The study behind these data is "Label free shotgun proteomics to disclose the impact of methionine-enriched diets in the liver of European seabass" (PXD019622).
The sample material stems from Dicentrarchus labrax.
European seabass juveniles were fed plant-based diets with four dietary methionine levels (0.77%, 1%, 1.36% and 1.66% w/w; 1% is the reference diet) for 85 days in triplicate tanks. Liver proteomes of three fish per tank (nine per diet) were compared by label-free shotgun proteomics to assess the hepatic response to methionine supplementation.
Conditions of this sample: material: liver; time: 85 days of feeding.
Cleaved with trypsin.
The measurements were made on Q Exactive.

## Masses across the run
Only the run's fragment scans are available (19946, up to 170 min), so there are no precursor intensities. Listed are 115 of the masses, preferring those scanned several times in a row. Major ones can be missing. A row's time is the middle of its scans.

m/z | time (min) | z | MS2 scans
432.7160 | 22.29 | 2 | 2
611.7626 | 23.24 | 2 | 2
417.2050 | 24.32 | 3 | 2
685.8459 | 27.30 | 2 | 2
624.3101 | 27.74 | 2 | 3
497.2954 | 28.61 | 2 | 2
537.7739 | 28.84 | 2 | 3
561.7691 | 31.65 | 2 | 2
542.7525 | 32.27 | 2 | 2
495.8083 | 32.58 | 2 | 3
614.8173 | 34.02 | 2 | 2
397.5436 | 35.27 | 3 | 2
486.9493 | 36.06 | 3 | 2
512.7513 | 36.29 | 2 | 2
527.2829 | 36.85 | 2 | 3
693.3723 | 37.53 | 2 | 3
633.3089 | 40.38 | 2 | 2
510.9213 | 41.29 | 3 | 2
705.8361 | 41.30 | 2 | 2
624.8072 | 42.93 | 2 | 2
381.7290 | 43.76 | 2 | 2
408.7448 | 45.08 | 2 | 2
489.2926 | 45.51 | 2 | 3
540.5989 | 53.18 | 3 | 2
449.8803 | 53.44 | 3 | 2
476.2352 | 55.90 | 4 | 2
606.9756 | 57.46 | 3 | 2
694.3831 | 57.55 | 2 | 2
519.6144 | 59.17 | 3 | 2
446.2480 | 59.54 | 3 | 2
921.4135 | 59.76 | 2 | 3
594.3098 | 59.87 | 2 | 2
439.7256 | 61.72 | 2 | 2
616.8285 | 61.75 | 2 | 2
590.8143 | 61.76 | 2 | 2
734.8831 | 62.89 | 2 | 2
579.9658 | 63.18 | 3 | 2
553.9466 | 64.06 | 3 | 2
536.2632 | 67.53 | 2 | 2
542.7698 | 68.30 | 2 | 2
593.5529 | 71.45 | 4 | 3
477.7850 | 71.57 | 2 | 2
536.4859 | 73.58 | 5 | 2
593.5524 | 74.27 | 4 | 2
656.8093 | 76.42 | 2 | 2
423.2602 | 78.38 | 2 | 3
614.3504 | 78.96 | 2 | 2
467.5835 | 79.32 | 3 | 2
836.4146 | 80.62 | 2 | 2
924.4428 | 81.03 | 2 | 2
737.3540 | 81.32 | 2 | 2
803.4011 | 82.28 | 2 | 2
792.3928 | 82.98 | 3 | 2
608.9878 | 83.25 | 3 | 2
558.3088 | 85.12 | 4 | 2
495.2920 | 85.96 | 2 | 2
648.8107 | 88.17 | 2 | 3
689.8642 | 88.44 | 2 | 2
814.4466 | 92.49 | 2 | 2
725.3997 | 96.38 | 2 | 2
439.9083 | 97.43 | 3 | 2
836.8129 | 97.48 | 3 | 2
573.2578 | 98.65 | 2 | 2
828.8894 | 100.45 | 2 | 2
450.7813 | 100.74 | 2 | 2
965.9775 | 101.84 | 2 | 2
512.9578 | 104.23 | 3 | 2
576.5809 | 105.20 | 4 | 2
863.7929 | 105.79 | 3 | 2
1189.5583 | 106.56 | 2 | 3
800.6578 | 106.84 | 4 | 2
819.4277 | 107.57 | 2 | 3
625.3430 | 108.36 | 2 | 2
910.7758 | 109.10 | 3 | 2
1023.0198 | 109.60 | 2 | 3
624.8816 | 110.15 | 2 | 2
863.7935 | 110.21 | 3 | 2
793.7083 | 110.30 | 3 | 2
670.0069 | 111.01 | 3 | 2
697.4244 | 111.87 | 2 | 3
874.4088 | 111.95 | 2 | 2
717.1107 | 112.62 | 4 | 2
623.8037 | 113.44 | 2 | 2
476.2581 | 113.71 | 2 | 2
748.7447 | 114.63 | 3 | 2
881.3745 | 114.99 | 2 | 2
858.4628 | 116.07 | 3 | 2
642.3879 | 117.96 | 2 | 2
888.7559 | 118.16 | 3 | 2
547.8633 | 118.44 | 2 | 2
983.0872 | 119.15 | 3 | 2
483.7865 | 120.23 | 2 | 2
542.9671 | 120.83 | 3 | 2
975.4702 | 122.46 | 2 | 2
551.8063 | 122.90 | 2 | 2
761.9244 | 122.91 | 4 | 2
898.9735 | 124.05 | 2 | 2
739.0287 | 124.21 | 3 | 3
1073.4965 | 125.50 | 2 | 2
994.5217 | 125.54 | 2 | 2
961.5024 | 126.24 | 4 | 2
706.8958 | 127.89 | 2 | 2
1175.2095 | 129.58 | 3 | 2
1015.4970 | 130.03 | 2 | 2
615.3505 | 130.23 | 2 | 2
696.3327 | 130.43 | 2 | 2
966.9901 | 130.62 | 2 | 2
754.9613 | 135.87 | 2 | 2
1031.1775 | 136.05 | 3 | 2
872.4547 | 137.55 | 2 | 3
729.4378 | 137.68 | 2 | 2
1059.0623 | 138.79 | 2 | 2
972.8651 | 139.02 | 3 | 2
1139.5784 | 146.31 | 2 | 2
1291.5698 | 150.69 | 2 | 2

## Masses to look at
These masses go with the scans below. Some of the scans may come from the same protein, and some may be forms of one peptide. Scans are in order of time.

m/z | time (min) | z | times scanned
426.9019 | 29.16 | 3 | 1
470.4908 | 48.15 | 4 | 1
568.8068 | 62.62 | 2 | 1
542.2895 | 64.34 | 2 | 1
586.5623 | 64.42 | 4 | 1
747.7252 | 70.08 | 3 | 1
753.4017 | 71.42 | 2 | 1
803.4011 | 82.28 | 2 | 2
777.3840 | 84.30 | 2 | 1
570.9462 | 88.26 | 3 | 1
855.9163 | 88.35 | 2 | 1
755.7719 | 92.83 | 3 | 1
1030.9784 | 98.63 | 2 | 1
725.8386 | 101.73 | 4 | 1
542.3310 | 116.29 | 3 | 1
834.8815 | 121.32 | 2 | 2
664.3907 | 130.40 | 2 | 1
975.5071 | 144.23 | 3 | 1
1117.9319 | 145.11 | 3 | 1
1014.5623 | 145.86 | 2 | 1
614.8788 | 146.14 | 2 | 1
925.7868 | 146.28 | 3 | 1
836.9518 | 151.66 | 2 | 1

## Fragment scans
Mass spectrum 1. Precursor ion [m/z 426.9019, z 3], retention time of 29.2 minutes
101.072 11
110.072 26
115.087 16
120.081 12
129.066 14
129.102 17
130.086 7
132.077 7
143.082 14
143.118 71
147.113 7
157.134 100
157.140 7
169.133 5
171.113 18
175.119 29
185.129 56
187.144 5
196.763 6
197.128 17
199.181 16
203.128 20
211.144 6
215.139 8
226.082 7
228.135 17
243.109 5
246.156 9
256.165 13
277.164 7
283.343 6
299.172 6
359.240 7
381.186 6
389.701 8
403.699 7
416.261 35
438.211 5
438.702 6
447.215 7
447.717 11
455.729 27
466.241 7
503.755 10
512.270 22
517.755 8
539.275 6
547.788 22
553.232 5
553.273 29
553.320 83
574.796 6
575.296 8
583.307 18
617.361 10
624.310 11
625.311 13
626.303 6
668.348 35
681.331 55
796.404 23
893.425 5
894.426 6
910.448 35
Leading candidate: IAALNQDHGLAR (0.99)
Protein: 2-oxoadipate dehydrogenase complex component E1 (A0A8C4IHJ2)
Labelled peaks: 101.07 = imm(Q), 110.07 = imm(H), 115.09 = int AA-CO, 143.08 = int AA, 157.13 = a2, 175.12 = y1, 185.13 = b2, 243.11 = int NQ, 246.16 = y2, 256.17 = b3, 277.16 = y5++, 359.24 = y3, 389.70 = y7-H2O++, 416.26 = y4, 447.22 = y8-NH3++, 455.73 = y8++, 503.76 = y9-NH3++, 512.27 = y9++, 539.28 = y10-NH3++, 547.79 = y10++, 553.32 = y5, 574.80 = y11-NH3++, 575.30 = y11-NH3++ iso1, 583.31 = y11++, 668.35 = y6, 796.40 = y7, 893.43 = y8-NH3, 910.45 = y8
Likely co-fragmented peptide: GIGASGSFR, 2+, precursor 426.22. Ions: 171.11 = b2, 228.14 = b3, 299.17 = b4, 466.24 = y4, 553.27 = y5, 624.31 = y6, 681.33 = y7

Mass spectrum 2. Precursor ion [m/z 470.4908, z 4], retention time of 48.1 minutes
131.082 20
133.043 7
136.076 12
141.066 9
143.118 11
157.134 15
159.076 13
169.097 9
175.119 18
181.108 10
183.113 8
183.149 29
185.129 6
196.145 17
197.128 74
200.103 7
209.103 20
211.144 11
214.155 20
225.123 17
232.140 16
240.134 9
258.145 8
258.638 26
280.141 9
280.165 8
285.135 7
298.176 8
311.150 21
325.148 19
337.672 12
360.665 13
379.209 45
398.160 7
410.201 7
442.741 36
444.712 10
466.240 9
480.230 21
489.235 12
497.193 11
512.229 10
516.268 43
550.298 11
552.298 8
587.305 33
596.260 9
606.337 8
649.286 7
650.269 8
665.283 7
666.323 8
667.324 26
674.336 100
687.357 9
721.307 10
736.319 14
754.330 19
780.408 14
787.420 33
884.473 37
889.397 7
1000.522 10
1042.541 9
Leading candidate: QLGC[Carbamidomethyl]AHAVSAPLSAHFGR (0.99)
Protein: Soluble scavenger receptor cysteine-rich domain-containing protein SSC5D (LOC127367859, A0A8C4EB76)
Labelled peaks: 131.08 = int SA-CO, 133.04 = imm(C(cam)), 141.07 = int SA-H2O, 159.08 = int SA, 169.10 = int AP, 175.12 = y1, 181.11 = int AH-CO, 183.15 = int PL-CO, 209.10 = int AH, 211.14 = int PL, 214.16 = a2, 225.12 = b2-NH3, 232.14 = y2, 240.13 = int AVS-H2O, 258.15 = int AVS, 258.64 = y4++, 280.14 = int AHA, 280.17 = int PLS-H2O, 285.14 = int HF, 298.18 = int PLS, 325.15 = b6-H2O++, 337.67 = y6++, 360.67 = b7-H2O++, 379.21 = y3, 410.20 = b8-H2O++, 442.74 = y8++, 489.24 = b10-H2O++, 512.23 = b5-H2O, 516.27 = y4, 587.31 = y5, 649.29 = b6-H2O, 650.27 = b6-NH3, 674.34 = y6, 721.31 = b7-NH3, 787.42 = y7, 884.47 = y8, 1042.54 = y10

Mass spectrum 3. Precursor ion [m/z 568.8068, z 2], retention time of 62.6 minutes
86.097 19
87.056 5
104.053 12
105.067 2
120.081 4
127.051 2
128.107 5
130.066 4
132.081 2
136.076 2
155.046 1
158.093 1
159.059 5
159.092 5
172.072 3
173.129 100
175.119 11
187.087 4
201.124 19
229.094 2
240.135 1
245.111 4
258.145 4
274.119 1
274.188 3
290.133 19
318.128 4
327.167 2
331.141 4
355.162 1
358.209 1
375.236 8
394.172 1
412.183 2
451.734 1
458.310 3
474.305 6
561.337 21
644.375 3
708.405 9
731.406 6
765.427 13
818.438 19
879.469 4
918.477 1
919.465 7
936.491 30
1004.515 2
Leading candidate: SIGNGFSVTVR (0.99)
Protein: Solute carrier family 25 member 3 (slc25a3a, A0A8C4EJT0)
Labelled peaks: 86.10 = imm(L/I), 87.06 = imm(N), 120.08 = imm(F), 158.09 = y1-NH3, 172.07 = int GN, 173.13 = a2, 175.12 = y1, 201.12 = b2, 229.09 = int GNG, 240.14 = b3-H2O, 258.15 = b3, 274.19 = y2, 355.16 = b4-NH3, 358.21 = y3-NH3, 375.24 = y3, 412.18 = b5-NH3, 474.31 = y4, 561.34 = y5, 708.41 = y6, 765.43 = y7, 879.47 = y8, 918.48 = y9-H2O, 919.47 = y9-NH3, 936.49 = y9

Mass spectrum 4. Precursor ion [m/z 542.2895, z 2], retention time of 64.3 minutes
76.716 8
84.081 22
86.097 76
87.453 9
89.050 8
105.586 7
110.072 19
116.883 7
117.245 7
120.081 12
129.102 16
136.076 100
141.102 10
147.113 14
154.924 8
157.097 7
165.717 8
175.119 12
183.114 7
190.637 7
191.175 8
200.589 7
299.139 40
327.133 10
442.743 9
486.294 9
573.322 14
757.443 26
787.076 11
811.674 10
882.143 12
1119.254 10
Leading candidate: YYLASPELK (0.99)
Protein: Protein-serine/threonine kinase (A0A8P4GAR5)
Labelled peaks: 84.08 = imm(K-NH3), 86.10 = imm(L/I), 129.10 = y1-H2O, 136.08 = imm(Y), 147.11 = y1, 299.14 = a2, 327.13 = b2, 486.29 = y4, 573.32 = y5, 757.44 = y7

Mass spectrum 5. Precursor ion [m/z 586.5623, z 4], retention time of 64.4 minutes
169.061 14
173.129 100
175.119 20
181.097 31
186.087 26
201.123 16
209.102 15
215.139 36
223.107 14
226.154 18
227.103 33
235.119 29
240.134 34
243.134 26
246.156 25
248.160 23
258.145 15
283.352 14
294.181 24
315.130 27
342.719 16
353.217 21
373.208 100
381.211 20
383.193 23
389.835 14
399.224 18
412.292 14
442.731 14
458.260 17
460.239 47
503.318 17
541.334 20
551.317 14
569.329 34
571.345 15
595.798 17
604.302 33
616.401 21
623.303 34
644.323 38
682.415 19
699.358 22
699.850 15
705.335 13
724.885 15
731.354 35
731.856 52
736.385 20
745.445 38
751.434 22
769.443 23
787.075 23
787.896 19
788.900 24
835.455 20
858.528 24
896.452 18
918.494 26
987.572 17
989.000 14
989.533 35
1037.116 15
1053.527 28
Leading candidate: LEKPTISLSSPHAM[Oxidation]VIYSPEK (0.99)
Protein: Soluble scavenger receptor cysteine-rich domain-containing protein SSC5D (LOC127367859, A0A8C4EB76)
Labelled peaks: 215.14 = a2, 243.13 = b2, 258.15 = y2-H2O, 353.22 = b3-H2O, 373.21 = y3, 399.22 = int PTIS, 460.24 = y4, 541.33 = a5, 551.32 = b5-H2O, 569.33 = b5, 595.80 = y10++, 623.30 = y5, 644.32 = y11++, 682.42 = b6, 699.36 = y13-CH4SO++, 731.35 = y13++, 731.86 = y13++ iso1, 736.39 = y6, 751.43 = b7-H2O, 769.44 = b7, 787.90 = y14++, 835.46 = y7, 918.49 = y8-CH4SO, 989.53 = y9-CH4SO, 1053.53 = y9

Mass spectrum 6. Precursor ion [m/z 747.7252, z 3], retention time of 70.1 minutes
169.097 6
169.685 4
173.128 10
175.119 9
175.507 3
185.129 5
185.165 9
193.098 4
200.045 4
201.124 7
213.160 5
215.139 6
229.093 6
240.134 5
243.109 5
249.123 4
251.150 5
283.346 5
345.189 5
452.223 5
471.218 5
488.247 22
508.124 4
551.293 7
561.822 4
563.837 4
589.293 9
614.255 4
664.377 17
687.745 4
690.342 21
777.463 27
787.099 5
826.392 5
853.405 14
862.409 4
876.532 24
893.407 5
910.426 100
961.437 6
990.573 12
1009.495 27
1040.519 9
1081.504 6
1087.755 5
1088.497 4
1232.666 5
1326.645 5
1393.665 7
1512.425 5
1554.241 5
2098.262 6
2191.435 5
Leading candidate: VGGSIHLIVNNQVGYTTPSER (0.99)
Protein: 2-oxoadipate dehydrogenase complex component E1 (A0A8C4IHJ2)
Labelled peaks: 173.13 = int SI-CO, 175.12 = y1, 185.17 = int IV-CO, 201.12 = int SI, 213.16 = int IV, 229.09 = int NN, 243.11 = int NQ, 251.15 = int IH, 471.22 = y4-NH3, 488.25 = y4, 551.29 = b6, 589.29 = y5, 664.38 = b7, 690.34 = y6, 777.46 = b8, 853.41 = y7, 876.53 = b9, 893.41 = y8-NH3, 910.43 = y8, 990.57 = b10, 1009.50 = y9, 1232.67 = b12

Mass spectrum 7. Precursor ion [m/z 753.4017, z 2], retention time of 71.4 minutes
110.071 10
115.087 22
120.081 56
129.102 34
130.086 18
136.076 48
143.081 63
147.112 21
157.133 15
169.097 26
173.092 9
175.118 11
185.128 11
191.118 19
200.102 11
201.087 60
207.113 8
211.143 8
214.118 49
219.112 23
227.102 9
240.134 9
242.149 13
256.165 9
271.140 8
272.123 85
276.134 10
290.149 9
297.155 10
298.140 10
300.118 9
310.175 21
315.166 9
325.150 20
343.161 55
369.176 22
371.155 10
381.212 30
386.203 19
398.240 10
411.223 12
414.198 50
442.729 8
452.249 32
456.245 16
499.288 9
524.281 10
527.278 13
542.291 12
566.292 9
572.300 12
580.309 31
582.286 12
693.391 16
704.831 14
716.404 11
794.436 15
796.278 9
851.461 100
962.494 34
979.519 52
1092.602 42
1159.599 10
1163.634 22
Leading candidate: AAAEALQGTIQAAYK (0.99)
Protein: Enhancer of mRNA-decapping protein 4 (edc4, A0A8C4GJ52)
Labelled peaks: 115.09 = a2, 129.10 = y1-H2O, 130.09 = y1-NH3, 136.08 = imm(Y), 143.08 = b2, 147.11 = y1, 157.13 = int AL-CO, 173.09 = int AE-CO, 185.13 = int AL, 200.10 = int QA, 201.09 = int AE, 214.12 = b3, 242.15 = int LQ, 271.14 = int QAA, 272.12 = int AAE, 310.18 = y2, 315.17 = a4, 325.15 = b4-H2O, 343.16 = b4, 381.21 = y3, 386.20 = a5, 414.20 = b5, 452.25 = y4, 499.29 = a6, 527.28 = b6, 580.31 = y5, 693.39 = y6, 794.44 = y7, 851.46 = y8, 962.49 = y9-NH3, 979.52 = y9, 1092.60 = y10, 1163.63 = y11

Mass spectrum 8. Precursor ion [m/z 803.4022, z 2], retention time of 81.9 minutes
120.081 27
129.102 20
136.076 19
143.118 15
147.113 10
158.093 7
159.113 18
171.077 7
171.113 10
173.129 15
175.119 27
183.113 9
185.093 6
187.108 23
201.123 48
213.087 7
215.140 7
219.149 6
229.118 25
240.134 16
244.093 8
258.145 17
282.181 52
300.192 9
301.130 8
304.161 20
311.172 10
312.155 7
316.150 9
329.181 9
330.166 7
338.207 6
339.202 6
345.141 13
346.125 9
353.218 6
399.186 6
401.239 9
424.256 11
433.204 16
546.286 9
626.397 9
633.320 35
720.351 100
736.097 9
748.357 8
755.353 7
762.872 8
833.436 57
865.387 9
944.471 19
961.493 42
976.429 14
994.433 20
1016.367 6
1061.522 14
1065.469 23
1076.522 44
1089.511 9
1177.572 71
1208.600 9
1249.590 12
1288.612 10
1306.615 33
Leading candidate: LSVETDQLSSLEER (0.99)
Protein: 2-oxoadipate dehydrogenase complex component E1 (A0A8C4IHJ2)
Labelled peaks: 158.09 = y1-NH3, 159.11 = int SV-CO, 173.13 = a2, 175.12 = y1, 183.11 = b2-H2O, 187.11 = int SV, 201.12 = b2, 229.12 = int VE, 244.09 = int DQ, 282.18 = b3-H2O, 300.19 = b3, 304.16 = y2, 311.17 = int QLS-H2O, 312.16 = int VET-H2O, 316.15 = int SVE, 329.18 = int QLS, 330.17 = int VET, 345.14 = int TDQ, 346.13 = int ETD, 401.24 = int LSSL, 433.20 = y3, 546.29 = y4, 633.32 = y5, 720.35 = y6, 755.35 = b7-H2O, 833.44 = y7, 944.47 = y8-NH3, 961.49 = y8, 1076.52 = y9, 1177.57 = y10, 1288.61 = y11-H2O, 1306.62 = y11

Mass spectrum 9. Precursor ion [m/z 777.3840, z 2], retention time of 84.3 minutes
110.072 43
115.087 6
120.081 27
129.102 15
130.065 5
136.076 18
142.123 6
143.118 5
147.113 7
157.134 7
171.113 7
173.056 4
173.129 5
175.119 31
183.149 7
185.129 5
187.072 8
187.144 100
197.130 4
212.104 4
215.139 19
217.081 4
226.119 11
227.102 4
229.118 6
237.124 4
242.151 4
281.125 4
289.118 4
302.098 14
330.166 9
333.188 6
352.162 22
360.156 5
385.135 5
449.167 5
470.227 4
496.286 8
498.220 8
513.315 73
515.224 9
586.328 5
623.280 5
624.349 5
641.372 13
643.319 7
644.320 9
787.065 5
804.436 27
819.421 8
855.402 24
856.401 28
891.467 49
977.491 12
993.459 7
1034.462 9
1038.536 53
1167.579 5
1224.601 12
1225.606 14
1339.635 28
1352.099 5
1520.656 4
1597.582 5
Leading candidate: TLDGEFSYQPGALR (0.99)
Protein: Si:dkey-256h2.1 (si:dkey-256h2.1, A0A8P4GKB6)
Labelled peaks: 120.08 = imm(F), 136.08 = imm(Y), 157.13 = int AL-CO, 173.06 = int DG, 175.12 = y1, 185.13 = int AL, 187.07 = int GE, 187.14 = a2, 197.13 = b2-H2O, 215.14 = b2, 226.12 = int QP, 229.12 = int LD, 242.15 = int GAL, 302.10 = int DGE, 330.17 = b3, 449.17 = int DGEF, 496.29 = y5-NH3, 498.22 = b5-H2O, 513.32 = y5, 624.35 = y6-NH3, 641.37 = y6, 804.44 = y7, 891.47 = y8, 1038.54 = y9, 1167.58 = y10, 1224.60 = y11, 1225.61 = y11 iso1, 1339.64 = y12

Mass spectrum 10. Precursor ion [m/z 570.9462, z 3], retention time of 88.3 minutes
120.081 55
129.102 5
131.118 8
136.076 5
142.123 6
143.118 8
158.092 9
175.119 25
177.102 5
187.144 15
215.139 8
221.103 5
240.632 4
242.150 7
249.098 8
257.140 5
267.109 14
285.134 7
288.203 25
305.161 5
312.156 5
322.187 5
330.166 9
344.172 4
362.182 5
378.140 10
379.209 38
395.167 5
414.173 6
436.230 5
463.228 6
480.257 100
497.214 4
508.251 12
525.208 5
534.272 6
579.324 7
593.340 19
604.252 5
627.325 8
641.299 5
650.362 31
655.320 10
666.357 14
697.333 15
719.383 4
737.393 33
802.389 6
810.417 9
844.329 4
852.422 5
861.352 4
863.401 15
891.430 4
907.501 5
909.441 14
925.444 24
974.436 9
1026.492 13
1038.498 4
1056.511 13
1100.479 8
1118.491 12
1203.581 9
Leading candidate: IQEHFFGDSGLTGFR (0.99)
Protein: Soluble scavenger receptor cysteine-rich domain-containing protein SSC5D (LOC127367859, A0A8C4EB76)
Labelled peaks: 120.08 = imm(F), 158.09 = y1-NH3, 175.12 = y1, 187.14 = int LT-CO, 215.14 = int LT, 240.63 = y4++, 242.15 = b2, 249.10 = int EH-H2O, 257.14 = int HF-CO, 267.11 = int EH, 285.13 = int HF, 305.16 = y2-NH3, 322.19 = y2, 362.18 = y3-NH3, 379.21 = y3, 395.17 = int QEH, 463.23 = y4-NH3, 480.26 = y4, 508.25 = b4, 593.34 = y5, 627.33 = a5, 650.36 = y6, 655.32 = b5, 719.38 = y7-H2O, 737.39 = y7, 802.39 = b6, 852.42 = y8, 891.43 = y9-H2O, 909.44 = y9, 974.44 = b8, 1038.50 = y10-H2O, 1056.51 = y10, 1100.48 = b10-H2O, 1118.49 = b10, 1203.58 = y11

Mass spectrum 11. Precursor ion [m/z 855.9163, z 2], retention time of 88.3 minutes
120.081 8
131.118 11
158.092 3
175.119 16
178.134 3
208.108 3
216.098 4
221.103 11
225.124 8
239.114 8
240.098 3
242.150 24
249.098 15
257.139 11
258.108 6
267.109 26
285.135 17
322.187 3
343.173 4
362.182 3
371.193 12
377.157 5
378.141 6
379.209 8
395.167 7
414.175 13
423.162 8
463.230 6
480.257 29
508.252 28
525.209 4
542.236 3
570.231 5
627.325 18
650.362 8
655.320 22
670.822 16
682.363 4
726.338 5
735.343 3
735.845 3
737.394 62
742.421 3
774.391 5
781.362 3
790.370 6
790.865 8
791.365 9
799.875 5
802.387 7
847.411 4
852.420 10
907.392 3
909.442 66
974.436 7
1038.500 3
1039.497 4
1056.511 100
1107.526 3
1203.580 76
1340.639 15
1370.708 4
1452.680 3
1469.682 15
Same neutral mass as scan 10, in a different charge state and at about the same time. The peaks in common include that scan's y3, y4, y6, y7, y8, y9, y10 and y11.
Leading candidate: IQEHFFGDSGLTGFR (0.99)
Protein: Soluble scavenger receptor cysteine-rich domain-containing protein SSC5D (LOC127367859, A0A8C4EB76)
Labelled peaks: 120.08 = imm(F), 158.09 = y1-NH3, 175.12 = y1, 225.12 = b2-NH3, 239.11 = int EH-CO, 240.10 = int QE-H2O, 242.15 = b2, 249.10 = int EH-H2O, 257.14 = int HF-CO, 258.11 = int QE, 267.11 = int EH, 285.14 = int HF, 322.19 = y2, 362.18 = y3-NH3, 371.19 = b3, 377.16 = int QEH-H2O, 379.21 = y3, 395.17 = int QEH, 414.18 = int EHF, 463.23 = y4-NH3, 480.26 = y4, 508.25 = b4, 542.24 = int QEHF, 627.33 = a5, 650.36 = y6, 655.32 = b5, 670.82 = y12++, 726.34 = y13-H2O++, 735.34 = y13++, 735.85 = y13++ iso1, 737.39 = y7, 774.39 = a6, 790.37 = y14-H2O++, 790.87 = y14-NH3++, 791.37 = y14-NH3++ iso1, 802.39 = b6, 852.42 = y8, 909.44 = y9, 974.44 = b8, 1038.50 = y10-H2O, 1039.50 = y10-H2O iso1, 1056.51 = y10, 1203.58 = y11, 1340.64 = y12, 1469.68 = y13

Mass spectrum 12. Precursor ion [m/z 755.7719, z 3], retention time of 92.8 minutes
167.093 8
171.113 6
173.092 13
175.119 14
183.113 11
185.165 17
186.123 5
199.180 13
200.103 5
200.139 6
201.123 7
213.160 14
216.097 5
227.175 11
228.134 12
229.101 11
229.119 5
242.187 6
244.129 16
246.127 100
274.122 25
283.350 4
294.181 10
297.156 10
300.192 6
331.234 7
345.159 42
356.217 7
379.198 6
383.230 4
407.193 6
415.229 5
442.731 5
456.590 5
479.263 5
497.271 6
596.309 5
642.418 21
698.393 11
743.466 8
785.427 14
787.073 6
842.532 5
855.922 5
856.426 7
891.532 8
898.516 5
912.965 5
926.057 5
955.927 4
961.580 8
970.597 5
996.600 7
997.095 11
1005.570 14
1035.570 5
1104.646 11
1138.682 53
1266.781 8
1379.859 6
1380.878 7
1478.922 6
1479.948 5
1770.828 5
Leading candidate: no peptide assigned

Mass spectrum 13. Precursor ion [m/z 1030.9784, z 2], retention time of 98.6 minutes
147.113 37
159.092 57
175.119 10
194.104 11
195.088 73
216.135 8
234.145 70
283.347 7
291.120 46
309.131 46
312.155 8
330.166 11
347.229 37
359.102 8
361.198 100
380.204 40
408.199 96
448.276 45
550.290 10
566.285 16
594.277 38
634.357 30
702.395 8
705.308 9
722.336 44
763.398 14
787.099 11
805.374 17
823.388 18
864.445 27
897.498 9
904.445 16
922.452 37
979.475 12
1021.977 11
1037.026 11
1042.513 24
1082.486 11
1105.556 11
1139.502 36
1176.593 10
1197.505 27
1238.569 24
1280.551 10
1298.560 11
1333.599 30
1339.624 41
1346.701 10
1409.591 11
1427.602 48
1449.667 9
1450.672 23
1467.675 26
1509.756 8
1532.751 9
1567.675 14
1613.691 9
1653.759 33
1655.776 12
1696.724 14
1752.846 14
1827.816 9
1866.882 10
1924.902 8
Leading candidate: HGNVWQTVC[Carbamidomethyl]DTEWTLSK (0.98)
Protein: Soluble scavenger receptor cysteine-rich domain-containing protein SSC5D (LOC127367859, A0A8C4EB76)
Labelled peaks: 147.11 = y1, 159.09 = imm(W), 195.09 = b2, 216.14 = y2-H2O, 234.15 = y2, 291.12 = b3-H2O, 309.13 = b3, 347.23 = y3, 380.20 = a4, 408.20 = b4, 448.28 = y4, 566.29 = a5, 594.28 = b5, 634.36 = y5, 705.31 = b6-NH3, 722.34 = b6, 763.40 = y6, 805.37 = b7-H2O, 823.39 = b7, 864.45 = y7, 904.45 = b8-H2O, 922.45 = b8, 979.48 = y8, 1021.98 = p-H2O++, 1082.49 = b9, 1139.50 = y9, 1197.51 = b10, 1238.57 = y10, 1280.55 = b11-H2O, 1298.56 = b11, 1339.62 = y11, 1409.59 = b12-H2O, 1427.60 = b12, 1449.67 = y12-H2O, 1467.68 = y12, 1613.69 = b13, 1653.76 = y13, 1696.72 = b14-H2O, 1827.82 = b15, 1866.88 = y15

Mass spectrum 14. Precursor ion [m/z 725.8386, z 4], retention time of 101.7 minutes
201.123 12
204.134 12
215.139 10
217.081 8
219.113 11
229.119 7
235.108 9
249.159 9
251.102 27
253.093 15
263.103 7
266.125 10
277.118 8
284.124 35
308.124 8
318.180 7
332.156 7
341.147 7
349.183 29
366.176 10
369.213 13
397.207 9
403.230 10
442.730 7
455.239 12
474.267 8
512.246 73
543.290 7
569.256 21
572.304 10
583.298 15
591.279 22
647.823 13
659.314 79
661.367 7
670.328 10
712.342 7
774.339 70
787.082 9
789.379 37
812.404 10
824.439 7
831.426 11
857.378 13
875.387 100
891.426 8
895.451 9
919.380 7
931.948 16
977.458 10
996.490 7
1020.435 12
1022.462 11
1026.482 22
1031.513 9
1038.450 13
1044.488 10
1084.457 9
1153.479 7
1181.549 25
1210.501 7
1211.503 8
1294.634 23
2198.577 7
Leading candidate: AFVHQSAATMHLPADIGDYTDFYSSR (0.99)
Protein: Fumarylacetoacetase (fah, A0A8C4GL82)
Labelled peaks: 201.12 = int DI-CO, 217.08 = int TD, 219.11 = b2, 229.12 = int DI, 235.11 = int DF-CO, 251.10 = int YS, 263.10 = int DF, 266.13 = int HQ, 284.12 = int PAD, 318.18 = b3, 332.16 = y3-NH3, 349.18 = y3, 397.21 = int LPAD, 455.24 = b4, 512.25 = y4, 569.26 = int PADIGD, 583.30 = b5, 591.28 = b11++, 647.82 = b12++, 659.31 = y5, 670.33 = b6, 774.34 = y6, 789.38 = b15++, 812.40 = b8, 857.38 = y7-H2O, 875.39 = y7, 931.95 = b18++, 1020.44 = y8-H2O, 1026.48 = b10-H2O, 1038.45 = y8, 1044.49 = b10, 1153.48 = y9, 1181.55 = b11, 1210.50 = y10, 1211.50 = y10 iso1, 1294.63 = b12

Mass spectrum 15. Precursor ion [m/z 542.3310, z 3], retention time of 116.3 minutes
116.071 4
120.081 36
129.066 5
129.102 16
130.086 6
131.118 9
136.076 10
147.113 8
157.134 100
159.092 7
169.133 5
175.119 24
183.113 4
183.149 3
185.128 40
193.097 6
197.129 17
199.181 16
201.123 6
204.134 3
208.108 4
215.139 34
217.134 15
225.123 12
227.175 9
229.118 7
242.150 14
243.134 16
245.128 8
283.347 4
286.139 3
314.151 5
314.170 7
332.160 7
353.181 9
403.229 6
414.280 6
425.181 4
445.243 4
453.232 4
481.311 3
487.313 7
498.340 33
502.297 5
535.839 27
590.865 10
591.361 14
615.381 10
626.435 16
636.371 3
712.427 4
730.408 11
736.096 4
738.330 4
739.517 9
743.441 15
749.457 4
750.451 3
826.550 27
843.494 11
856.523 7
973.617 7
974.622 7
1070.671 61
Leading candidate: ALELQPFSLKPLLR (0.99)
Protein: Sperm associated antigen 1 (SPAG1, A0A8C4E4I3)
Labelled peaks: 120.08 = imm(F), 157.13 = a2, 175.12 = y1, 183.11 = int SL-H2O, 185.13 = b2, 199.18 = int LL-CO, 201.12 = int SL, 215.14 = int LE-CO, 217.13 = int PF-CO, 225.12 = int LE-H2O, 227.18 = int LL, 242.15 = int LQ, 243.13 = int LE, 245.13 = int PF, 314.15 = int PFS-H2O, 314.17 = b3, 332.16 = int PFS, 445.24 = int PFSL, 481.31 = y4-NH3, 487.31 = y8++, 498.34 = y4, 535.84 = y9++, 590.87 = y10-H2O++, 591.36 = y10-NH3++, 626.44 = y5, 739.52 = y6, 826.55 = y7, 973.62 = y8, 974.62 = y8 iso1, 1070.67 = y9

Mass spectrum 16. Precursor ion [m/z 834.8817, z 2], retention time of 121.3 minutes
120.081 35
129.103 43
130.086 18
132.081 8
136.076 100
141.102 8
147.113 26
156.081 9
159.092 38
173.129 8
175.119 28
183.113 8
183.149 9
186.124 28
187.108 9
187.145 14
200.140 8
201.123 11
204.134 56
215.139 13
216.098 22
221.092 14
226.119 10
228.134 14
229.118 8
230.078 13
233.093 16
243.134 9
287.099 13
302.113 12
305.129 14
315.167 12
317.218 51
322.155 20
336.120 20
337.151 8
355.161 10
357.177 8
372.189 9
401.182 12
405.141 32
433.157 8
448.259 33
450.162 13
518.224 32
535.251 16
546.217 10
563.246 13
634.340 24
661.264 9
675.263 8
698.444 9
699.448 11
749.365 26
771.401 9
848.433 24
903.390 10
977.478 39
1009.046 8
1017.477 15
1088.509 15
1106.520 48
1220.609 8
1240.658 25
Leading candidate: YGDNLEEVDWMIGK (0.99)
Protein: Sulfatase N-terminal domain-containing protein (arsh, A0A8C4EWY2)
Labelled peaks: 129.10 = y1-H2O, 130.09 = y1-NH3, 136.08 = imm(Y), 147.11 = y1, 159.09 = imm(W), 186.12 = y2-H2O, 187.11 = y2-NH3, 200.14 = int NL-CO, 201.12 = int EV-CO, 204.13 = y2, 215.14 = int LE-CO, 221.09 = b2, 228.13 = int NL, 229.12 = int EV, 230.08 = int DN, 243.13 = int LE, 287.10 = int GDN, 302.11 = int DW, 317.22 = y3, 336.12 = b3, 357.18 = int NLE, 401.18 = int VDW, 433.16 = int DWM, 448.26 = y4, 450.16 = b4, 535.25 = a5, 546.22 = b5-NH3, 563.25 = b5, 634.34 = y5, 675.26 = b6-NH3, 749.37 = y6, 848.43 = y7, 977.48 = y8, 1088.51 = y9-H2O, 1106.52 = y9

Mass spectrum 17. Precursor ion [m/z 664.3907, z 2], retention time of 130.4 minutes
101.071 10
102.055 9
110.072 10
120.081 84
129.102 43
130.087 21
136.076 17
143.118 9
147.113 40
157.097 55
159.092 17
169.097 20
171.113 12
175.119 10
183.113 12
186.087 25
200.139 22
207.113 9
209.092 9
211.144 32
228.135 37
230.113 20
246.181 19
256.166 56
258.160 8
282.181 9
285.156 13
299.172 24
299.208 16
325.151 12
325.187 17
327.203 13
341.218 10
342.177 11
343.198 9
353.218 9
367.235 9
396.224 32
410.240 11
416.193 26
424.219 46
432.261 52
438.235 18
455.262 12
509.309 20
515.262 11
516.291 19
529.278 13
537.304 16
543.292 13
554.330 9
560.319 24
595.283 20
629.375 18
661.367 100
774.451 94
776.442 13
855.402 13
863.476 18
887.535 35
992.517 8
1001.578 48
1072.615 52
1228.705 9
Leading candidate: VGVANLITQWVK (0.99)
Protein: Lymphocyte specific protein 1 a (lsp1a, A0A8P4K7I3)
Labelled peaks: 101.07 = imm(Q), 129.10 = a2, 130.09 = y1-NH3, 143.12 = int VA-CO, 147.11 = y1, 157.10 = b2, 159.09 = imm(W), 171.11 = int VA, 186.09 = int AN, 200.14 = int NL-CO, 228.14 = int NL, 230.11 = int TQ, 246.18 = y2, 256.17 = b3, 285.16 = int VAN, 299.17 = int ANL, 299.21 = a4, 325.19 = int ITQ-H2O, 327.20 = b4, 341.22 = int NLI, 342.18 = int GVAN, 343.20 = int ITQ, 416.19 = int TQW, 424.22 = b5-NH3, 432.26 = y3, 515.26 = int TQWV, 529.28 = int ITQW, 537.30 = b6-NH3, 543.29 = y4-NH3, 554.33 = b6, 560.32 = y4, 661.37 = y5, 774.45 = y6, 887.54 = y7, 1001.58 = y8, 1072.62 = y9, 1228.71 = y11

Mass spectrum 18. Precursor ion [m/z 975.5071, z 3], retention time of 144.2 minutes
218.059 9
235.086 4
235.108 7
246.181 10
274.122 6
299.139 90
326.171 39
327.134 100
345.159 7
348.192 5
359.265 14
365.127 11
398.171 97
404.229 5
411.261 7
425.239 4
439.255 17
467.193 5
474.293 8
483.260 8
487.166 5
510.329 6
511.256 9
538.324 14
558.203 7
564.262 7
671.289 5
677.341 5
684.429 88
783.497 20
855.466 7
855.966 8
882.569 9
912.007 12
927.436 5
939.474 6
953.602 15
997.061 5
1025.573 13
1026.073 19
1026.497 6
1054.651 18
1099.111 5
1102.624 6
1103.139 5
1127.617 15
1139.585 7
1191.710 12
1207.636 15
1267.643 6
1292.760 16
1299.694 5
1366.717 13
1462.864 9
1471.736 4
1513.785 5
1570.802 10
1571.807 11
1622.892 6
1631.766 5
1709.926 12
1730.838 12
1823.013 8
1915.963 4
Leading candidate: YYALC[Carbamidomethyl]GFGGILSC[Carbamidomethyl]GLTHTAVVPLDLVK (0.99)
Protein: Solute carrier family 25 member 3 (slc25a3a, A0A8C4EJT0)
Labelled peaks: 218.06 = int C[Carbamidomethyl]G, 235.11 = int YA, 246.18 = y2, 274.12 = int LC[Carbamidomethyl], 299.14 = a2, 326.17 = int PLD, 327.13 = b2, 345.16 = int ALC[Carbamidomethyl], 348.19 = int YAL, 359.27 = y3, 365.13 = int C[Carbamidomethyl]GF, 398.17 = b3, 425.24 = int VPLD, 439.26 = int PLDL, 474.29 = y4, 483.26 = a4, 511.26 = b4, 538.32 = int PLDLV, 671.29 = b5, 684.43 = y6, 783.50 = y7, 855.47 = y16++, 855.97 = y16++ iso1, 882.57 = y8, 912.01 = y17++, 953.60 = y9, 997.06 = y19++, 1025.57 = y20++, 1026.07 = y20++ iso1, 1054.65 = y10, 1099.11 = y21++, 1127.62 = y22++, 1191.71 = y11, 1207.64 = y23++, 1292.76 = y12, 1299.69 = y25++, 1462.86 = y14, 1622.89 = y15, 1709.93 = y16, 1823.01 = y17

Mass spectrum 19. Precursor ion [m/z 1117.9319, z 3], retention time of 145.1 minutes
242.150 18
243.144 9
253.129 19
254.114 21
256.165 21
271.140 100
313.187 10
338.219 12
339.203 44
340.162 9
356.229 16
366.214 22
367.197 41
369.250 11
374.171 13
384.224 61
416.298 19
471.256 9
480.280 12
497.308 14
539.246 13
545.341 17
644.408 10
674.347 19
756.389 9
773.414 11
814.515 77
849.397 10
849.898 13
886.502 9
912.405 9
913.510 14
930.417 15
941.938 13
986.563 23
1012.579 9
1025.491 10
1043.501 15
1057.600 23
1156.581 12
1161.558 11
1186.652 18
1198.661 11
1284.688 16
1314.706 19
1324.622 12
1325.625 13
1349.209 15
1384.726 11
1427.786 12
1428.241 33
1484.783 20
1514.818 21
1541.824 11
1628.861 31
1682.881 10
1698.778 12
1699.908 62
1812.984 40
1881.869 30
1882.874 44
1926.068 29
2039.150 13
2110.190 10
Leading candidate: QAAIISAEGDSQAALLIANSLQEAGDGLVELRK (0.99)
Protein: Prohibitin (A0A8P4G4F4)
Labelled peaks: 242.15 = int LQ, 243.14 = a3, 253.13 = b3-H2O, 254.11 = b3-NH3, 256.17 = int AAI, 271.14 = b3, 356.23 = a4, 366.21 = b4-H2O, 367.20 = b4-NH3, 369.25 = int AAII, 384.22 = b4, 416.30 = y3, 480.28 = b5-NH3, 497.31 = b5, 545.34 = y4, 644.41 = y5, 814.52 = y7, 986.56 = y9, 1025.49 = b11-H2O, 1043.50 = b11, 1057.60 = y10, 1186.65 = y11, 1198.66 = y23++, 1284.69 = y25++, 1314.71 = y12, 1349.21 = y26++, 1384.73 = y27++, 1427.79 = y13, 1428.24 = y28++, 1484.78 = y29++, 1514.82 = y14, 1628.86 = y15, 1682.88 = y16-NH3, 1699.91 = y16, 1812.98 = y17, 1926.07 = y18, 2039.15 = y19, 2110.19 = y20

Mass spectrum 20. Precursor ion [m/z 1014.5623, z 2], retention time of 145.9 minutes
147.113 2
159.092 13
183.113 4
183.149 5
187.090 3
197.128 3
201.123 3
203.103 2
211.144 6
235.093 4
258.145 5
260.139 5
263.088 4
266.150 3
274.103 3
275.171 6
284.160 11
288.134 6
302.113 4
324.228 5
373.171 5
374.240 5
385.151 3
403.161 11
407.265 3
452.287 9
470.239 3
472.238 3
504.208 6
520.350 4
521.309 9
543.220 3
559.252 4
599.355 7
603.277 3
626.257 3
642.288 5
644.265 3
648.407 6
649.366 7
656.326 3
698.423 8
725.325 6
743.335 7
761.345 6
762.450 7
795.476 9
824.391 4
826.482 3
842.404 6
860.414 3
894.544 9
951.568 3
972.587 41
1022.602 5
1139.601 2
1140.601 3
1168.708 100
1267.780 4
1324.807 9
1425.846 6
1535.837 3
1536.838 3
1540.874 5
Leading candidate: VTTWDTGVPVPLLQFVGAK (0.99)
Protein: 2-oxoadipate dehydrogenase complex component E1 (A0A8C4IHJ2)
Labelled peaks: 147.11 = y1, 159.09 = imm(W), 183.11 = b2-H2O, 183.15 = int PL-CO, 197.13 = int VP, 201.12 = b2, 203.10 = int TT, 211.14 = int PL, 258.15 = y3-NH3, 260.14 = int TW-CO, 274.10 = int DTG, 275.17 = y3, 284.16 = b3-H2O, 288.13 = int TW, 302.11 = int WD, 324.23 = int PLL, 373.17 = int DTGV, 374.24 = y4, 385.15 = int TWD-H2O, 403.16 = int TWD, 407.27 = int PVPL, 452.29 = int PLLQ, 470.24 = b4-H2O, 504.21 = int TTWD, 520.35 = int PVPLL, 521.31 = y5, 599.36 = int PLLQF, 603.28 = b5, 648.41 = int PVPLLQ, 649.37 = y6, 698.42 = int PLLQFV, 743.34 = b7-H2O, 761.35 = b7, 762.45 = y7, 842.40 = b8-H2O, 860.41 = b8, 972.59 = y9, 1168.71 = y11, 1267.78 = y12, 1324.81 = y13, 1425.85 = y14, 1540.87 = y15

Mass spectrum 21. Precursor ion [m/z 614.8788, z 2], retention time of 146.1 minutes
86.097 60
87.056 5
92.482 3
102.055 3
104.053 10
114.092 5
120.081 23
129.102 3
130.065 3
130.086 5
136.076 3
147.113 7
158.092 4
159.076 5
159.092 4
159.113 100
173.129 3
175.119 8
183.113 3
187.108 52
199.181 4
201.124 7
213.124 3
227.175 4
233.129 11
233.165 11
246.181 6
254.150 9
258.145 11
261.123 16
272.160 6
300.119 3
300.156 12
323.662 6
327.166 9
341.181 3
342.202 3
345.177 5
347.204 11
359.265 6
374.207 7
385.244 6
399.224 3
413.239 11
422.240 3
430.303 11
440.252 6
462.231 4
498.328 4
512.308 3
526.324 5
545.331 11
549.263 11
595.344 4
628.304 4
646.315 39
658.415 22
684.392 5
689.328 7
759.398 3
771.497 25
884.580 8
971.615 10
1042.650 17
Leading candidate: SVASLILDALVK (0.99)
Protein: Actin-related protein 10 (actr10, A0A8C4DA56)
Labelled peaks: 86.10 = imm(L/I), 129.10 = y1-H2O, 130.09 = y1-NH3, 147.11 = y1, 159.08 = int AS, 159.11 = a2, 173.13 = int SL-CO, 183.11 = int SL-H2O, 187.11 = b2, 199.18 = int LI-CO, 201.12 = int SL, 227.18 = int LI, 246.18 = y2, 254.15 = int ASL-H2O, 258.15 = b3, 272.16 = int ASL, 300.16 = int LDA, 327.17 = b4-H2O, 342.20 = int ILD, 345.18 = b4, 359.27 = y3, 385.24 = int ASLI, 399.22 = int DALV, 413.24 = int ILDA, 430.30 = y4, 440.25 = b5-H2O, 545.33 = y5, 658.42 = y6, 771.50 = y7, 884.58 = y8, 971.62 = y9, 1042.65 = y10
Likely co-fragmented peptide: LFPYIWEMLPSDATR, 3+, precursor 613.64. Ions: 175.12 = y1, 347.20 = y3, 462.23 = y4, 549.26 = y5, 646.32 = y6, 759.40 = y7

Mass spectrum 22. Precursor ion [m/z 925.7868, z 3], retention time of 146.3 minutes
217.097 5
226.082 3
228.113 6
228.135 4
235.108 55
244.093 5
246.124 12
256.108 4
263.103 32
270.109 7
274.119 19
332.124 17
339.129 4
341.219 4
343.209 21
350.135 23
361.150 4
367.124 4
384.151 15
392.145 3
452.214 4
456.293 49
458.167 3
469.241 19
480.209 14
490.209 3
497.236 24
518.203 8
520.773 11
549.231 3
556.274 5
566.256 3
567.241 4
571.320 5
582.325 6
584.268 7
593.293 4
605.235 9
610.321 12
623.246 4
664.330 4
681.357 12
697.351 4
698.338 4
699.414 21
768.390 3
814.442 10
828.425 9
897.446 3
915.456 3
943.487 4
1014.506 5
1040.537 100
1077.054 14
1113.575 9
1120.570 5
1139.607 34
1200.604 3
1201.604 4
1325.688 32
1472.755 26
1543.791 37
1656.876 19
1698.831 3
Leading candidate: DFSWSPGDNIIAFWVPEDKDIPAR (0.99)
Protein: Eukaryotic translation initiation factor 3 subunit B (EIF3B, A0A8C4FBR0)
Labelled peaks: 228.14 = int NI, 235.11 = a2, 246.12 = int SW-CO, 256.11 = int SW-H2O, 263.10 = b2, 270.11 = int PGD, 274.12 = int SW, 332.12 = b3-H2O, 341.22 = int NII, 343.21 = y3, 350.14 = b3, 361.15 = int SWS, 384.15 = int PGDN, 456.29 = y4, 497.24 = int PGDNI, 518.20 = b4-H2O, 520.77 = y9++, 571.32 = y5, 605.24 = b5-H2O, 610.32 = int PGDNII, 623.25 = b5, 698.34 = int PEDKDI, 699.41 = y6, 814.44 = y7, 943.49 = y8, 1040.54 = y9, 1077.05 = y19++, 1120.57 = y20++, 1139.61 = y10, 1325.69 = y11, 1472.76 = y12, 1543.79 = y13, 1656.88 = y14

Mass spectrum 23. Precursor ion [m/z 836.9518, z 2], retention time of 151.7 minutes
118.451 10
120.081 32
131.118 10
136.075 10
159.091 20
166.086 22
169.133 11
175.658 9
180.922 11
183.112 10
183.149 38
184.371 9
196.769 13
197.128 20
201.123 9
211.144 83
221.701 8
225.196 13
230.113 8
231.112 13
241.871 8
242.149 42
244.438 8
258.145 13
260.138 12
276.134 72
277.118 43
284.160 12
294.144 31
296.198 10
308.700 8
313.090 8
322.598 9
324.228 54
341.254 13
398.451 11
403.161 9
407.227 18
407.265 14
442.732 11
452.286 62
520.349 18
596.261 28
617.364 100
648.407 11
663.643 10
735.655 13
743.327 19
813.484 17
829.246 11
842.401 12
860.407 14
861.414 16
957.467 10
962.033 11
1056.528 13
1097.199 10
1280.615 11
Compared with scan 20, this peptide measures about 355.22 Da lighter. Shared peaks include scan 20's b2 and b8. Moved by the same mass: scan 20's y5 to 166.09 (y1 here), y6 to 294.14 (y2 here), y7 to 407.23 (y3 here), y9 to 617.36 (y5 here), y11 to 813.48 (y7 here).
Leading candidate: VTTWDTGVPVPLLQF (0.99)
Protein: 2-oxoadipate dehydrogenase complex component E1 (A0A8C4IHJ2)
Labelled peaks: 120.08 = imm(F), 159.09 = imm(W), 166.09 = y1, 183.11 = b2-H2O, 201.12 = b2, 258.15 = int TGV, 276.13 = y2-H2O, 277.12 = y2-NH3, 284.16 = b3-H2O, 294.14 = y2, 296.20 = int VPV, 324.23 = int PLL, 403.16 = int TWD, 407.23 = y3, 407.27 = int PVPL, 452.29 = int PLLQ, 520.35 = int PVPLL, 617.36 = y5, 648.41 = int PVPLLQ, 743.33 = b7-H2O, 813.48 = y7, 842.40 = b8-H2O, 860.41 = b8, 861.41 = b8 iso1, 957.47 = b9, 1056.53 = b10

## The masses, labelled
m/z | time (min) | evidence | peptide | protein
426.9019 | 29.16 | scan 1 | IAALNQDHGLAR | 2-oxoadipate dehydrogenase complex component E1 (A0A8C4IHJ2)
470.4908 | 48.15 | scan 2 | QLGC[Carbamidomethyl]AHAVSAPLSAHFGR | Soluble scavenger receptor cysteine-rich domain-containing protein SSC5D (A0A8C4EB76)
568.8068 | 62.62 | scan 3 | SIGNGFSVTVR | slc25a3a
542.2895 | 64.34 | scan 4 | YYLASPELK | Protein-serine/threonine kinase (A0A8P4GAR5)
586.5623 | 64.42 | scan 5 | LEKPTISLSSPHAM[Oxidation]VIYSPEK | Soluble scavenger receptor cysteine-rich domain-containing protein SSC5D (A0A8C4EB76)
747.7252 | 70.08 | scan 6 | VGGSIHLIVNNQVGYTTPSER | 2-oxoadipate dehydrogenase complex component E1 (A0A8C4IHJ2)
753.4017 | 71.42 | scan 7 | AAAEALQGTIQAAYK | edc4
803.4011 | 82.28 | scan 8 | LSVETDQLSSLEER | 2-oxoadipate dehydrogenase complex component E1 (A0A8C4IHJ2)
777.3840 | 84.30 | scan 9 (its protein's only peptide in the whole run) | TLDGEFSYQPGALR | si:dkey-256h2.1 (rests on one peptide)
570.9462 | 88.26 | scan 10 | IQEHFFGDSGLTGFR | Soluble scavenger receptor cysteine-rich domain-containing protein SSC5D (A0A8C4EB76)
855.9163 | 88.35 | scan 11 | IQEHFFGDSGLTGFR | Soluble scavenger receptor cysteine-rich domain-containing protein SSC5D (A0A8C4EB76)
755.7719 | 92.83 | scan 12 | no label | -
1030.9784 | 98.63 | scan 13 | HGNVWQTVC[Carbamidomethyl]DTEWTLSK | Soluble scavenger receptor cysteine-rich domain-containing protein SSC5D (A0A8C4EB76)
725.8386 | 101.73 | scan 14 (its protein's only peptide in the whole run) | AFVHQSAATMHLPADIGDYTDFYSSR | fah (rests on one peptide)
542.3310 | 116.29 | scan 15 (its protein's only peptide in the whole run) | ALELQPFSLKPLLR | SPAG1 (rests on one peptide)
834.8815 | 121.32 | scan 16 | YGDNLEEVDWMIGK | arsh
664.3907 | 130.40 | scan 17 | VGVANLITQWVK | lsp1a
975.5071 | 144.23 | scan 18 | YYALC[Carbamidomethyl]GFGGILSC[Carbamidomethyl]GLTHTAVVPLDLVK | slc25a3a
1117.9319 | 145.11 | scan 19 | QAAIISAEGDSQAALLIANSLQEAGDGLVELRK | Prohibitin (A0A8P4G4F4)
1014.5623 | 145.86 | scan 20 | VTTWDTGVPVPLLQFVGAK | 2-oxoadipate dehydrogenase complex component E1 (A0A8C4IHJ2)
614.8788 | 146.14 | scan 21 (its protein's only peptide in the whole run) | SVASLILDALVK | actr10 (rests on one peptide)
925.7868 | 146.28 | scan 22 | DFSWSPGDNIIAFWVPEDKDIPAR | EIF3B
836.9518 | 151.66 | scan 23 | VTTWDTGVPVPLLQF | 2-oxoadipate dehydrogenase complex component E1 (A0A8C4IHJ2)

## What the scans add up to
- Scans 1, 6, 8, 20 and 23: 5 peptides of 2-oxoadipate dehydrogenase complex component E1 (A0A8C4IHJ2). These scans cover residues 54-65, 137-150, 363-383 and 526-544 of its 925 residues.
- Scans 2, 5, 10, 11 and 13: 4 peptides of Soluble scavenger receptor cysteine-rich domain-containing protein SSC5D (LOC127367859, A0A8C4EB76). These scans cover residues 389-403, 758-774, 884-901 and 1046-1066 of its 1270 residues.
- Scans 3 and 18: 2 peptides of Solute carrier family 25 member 3 (slc25a3a, A0A8C4EJT0). These scans cover residues 59-85 and 97-107 of its 357 residues.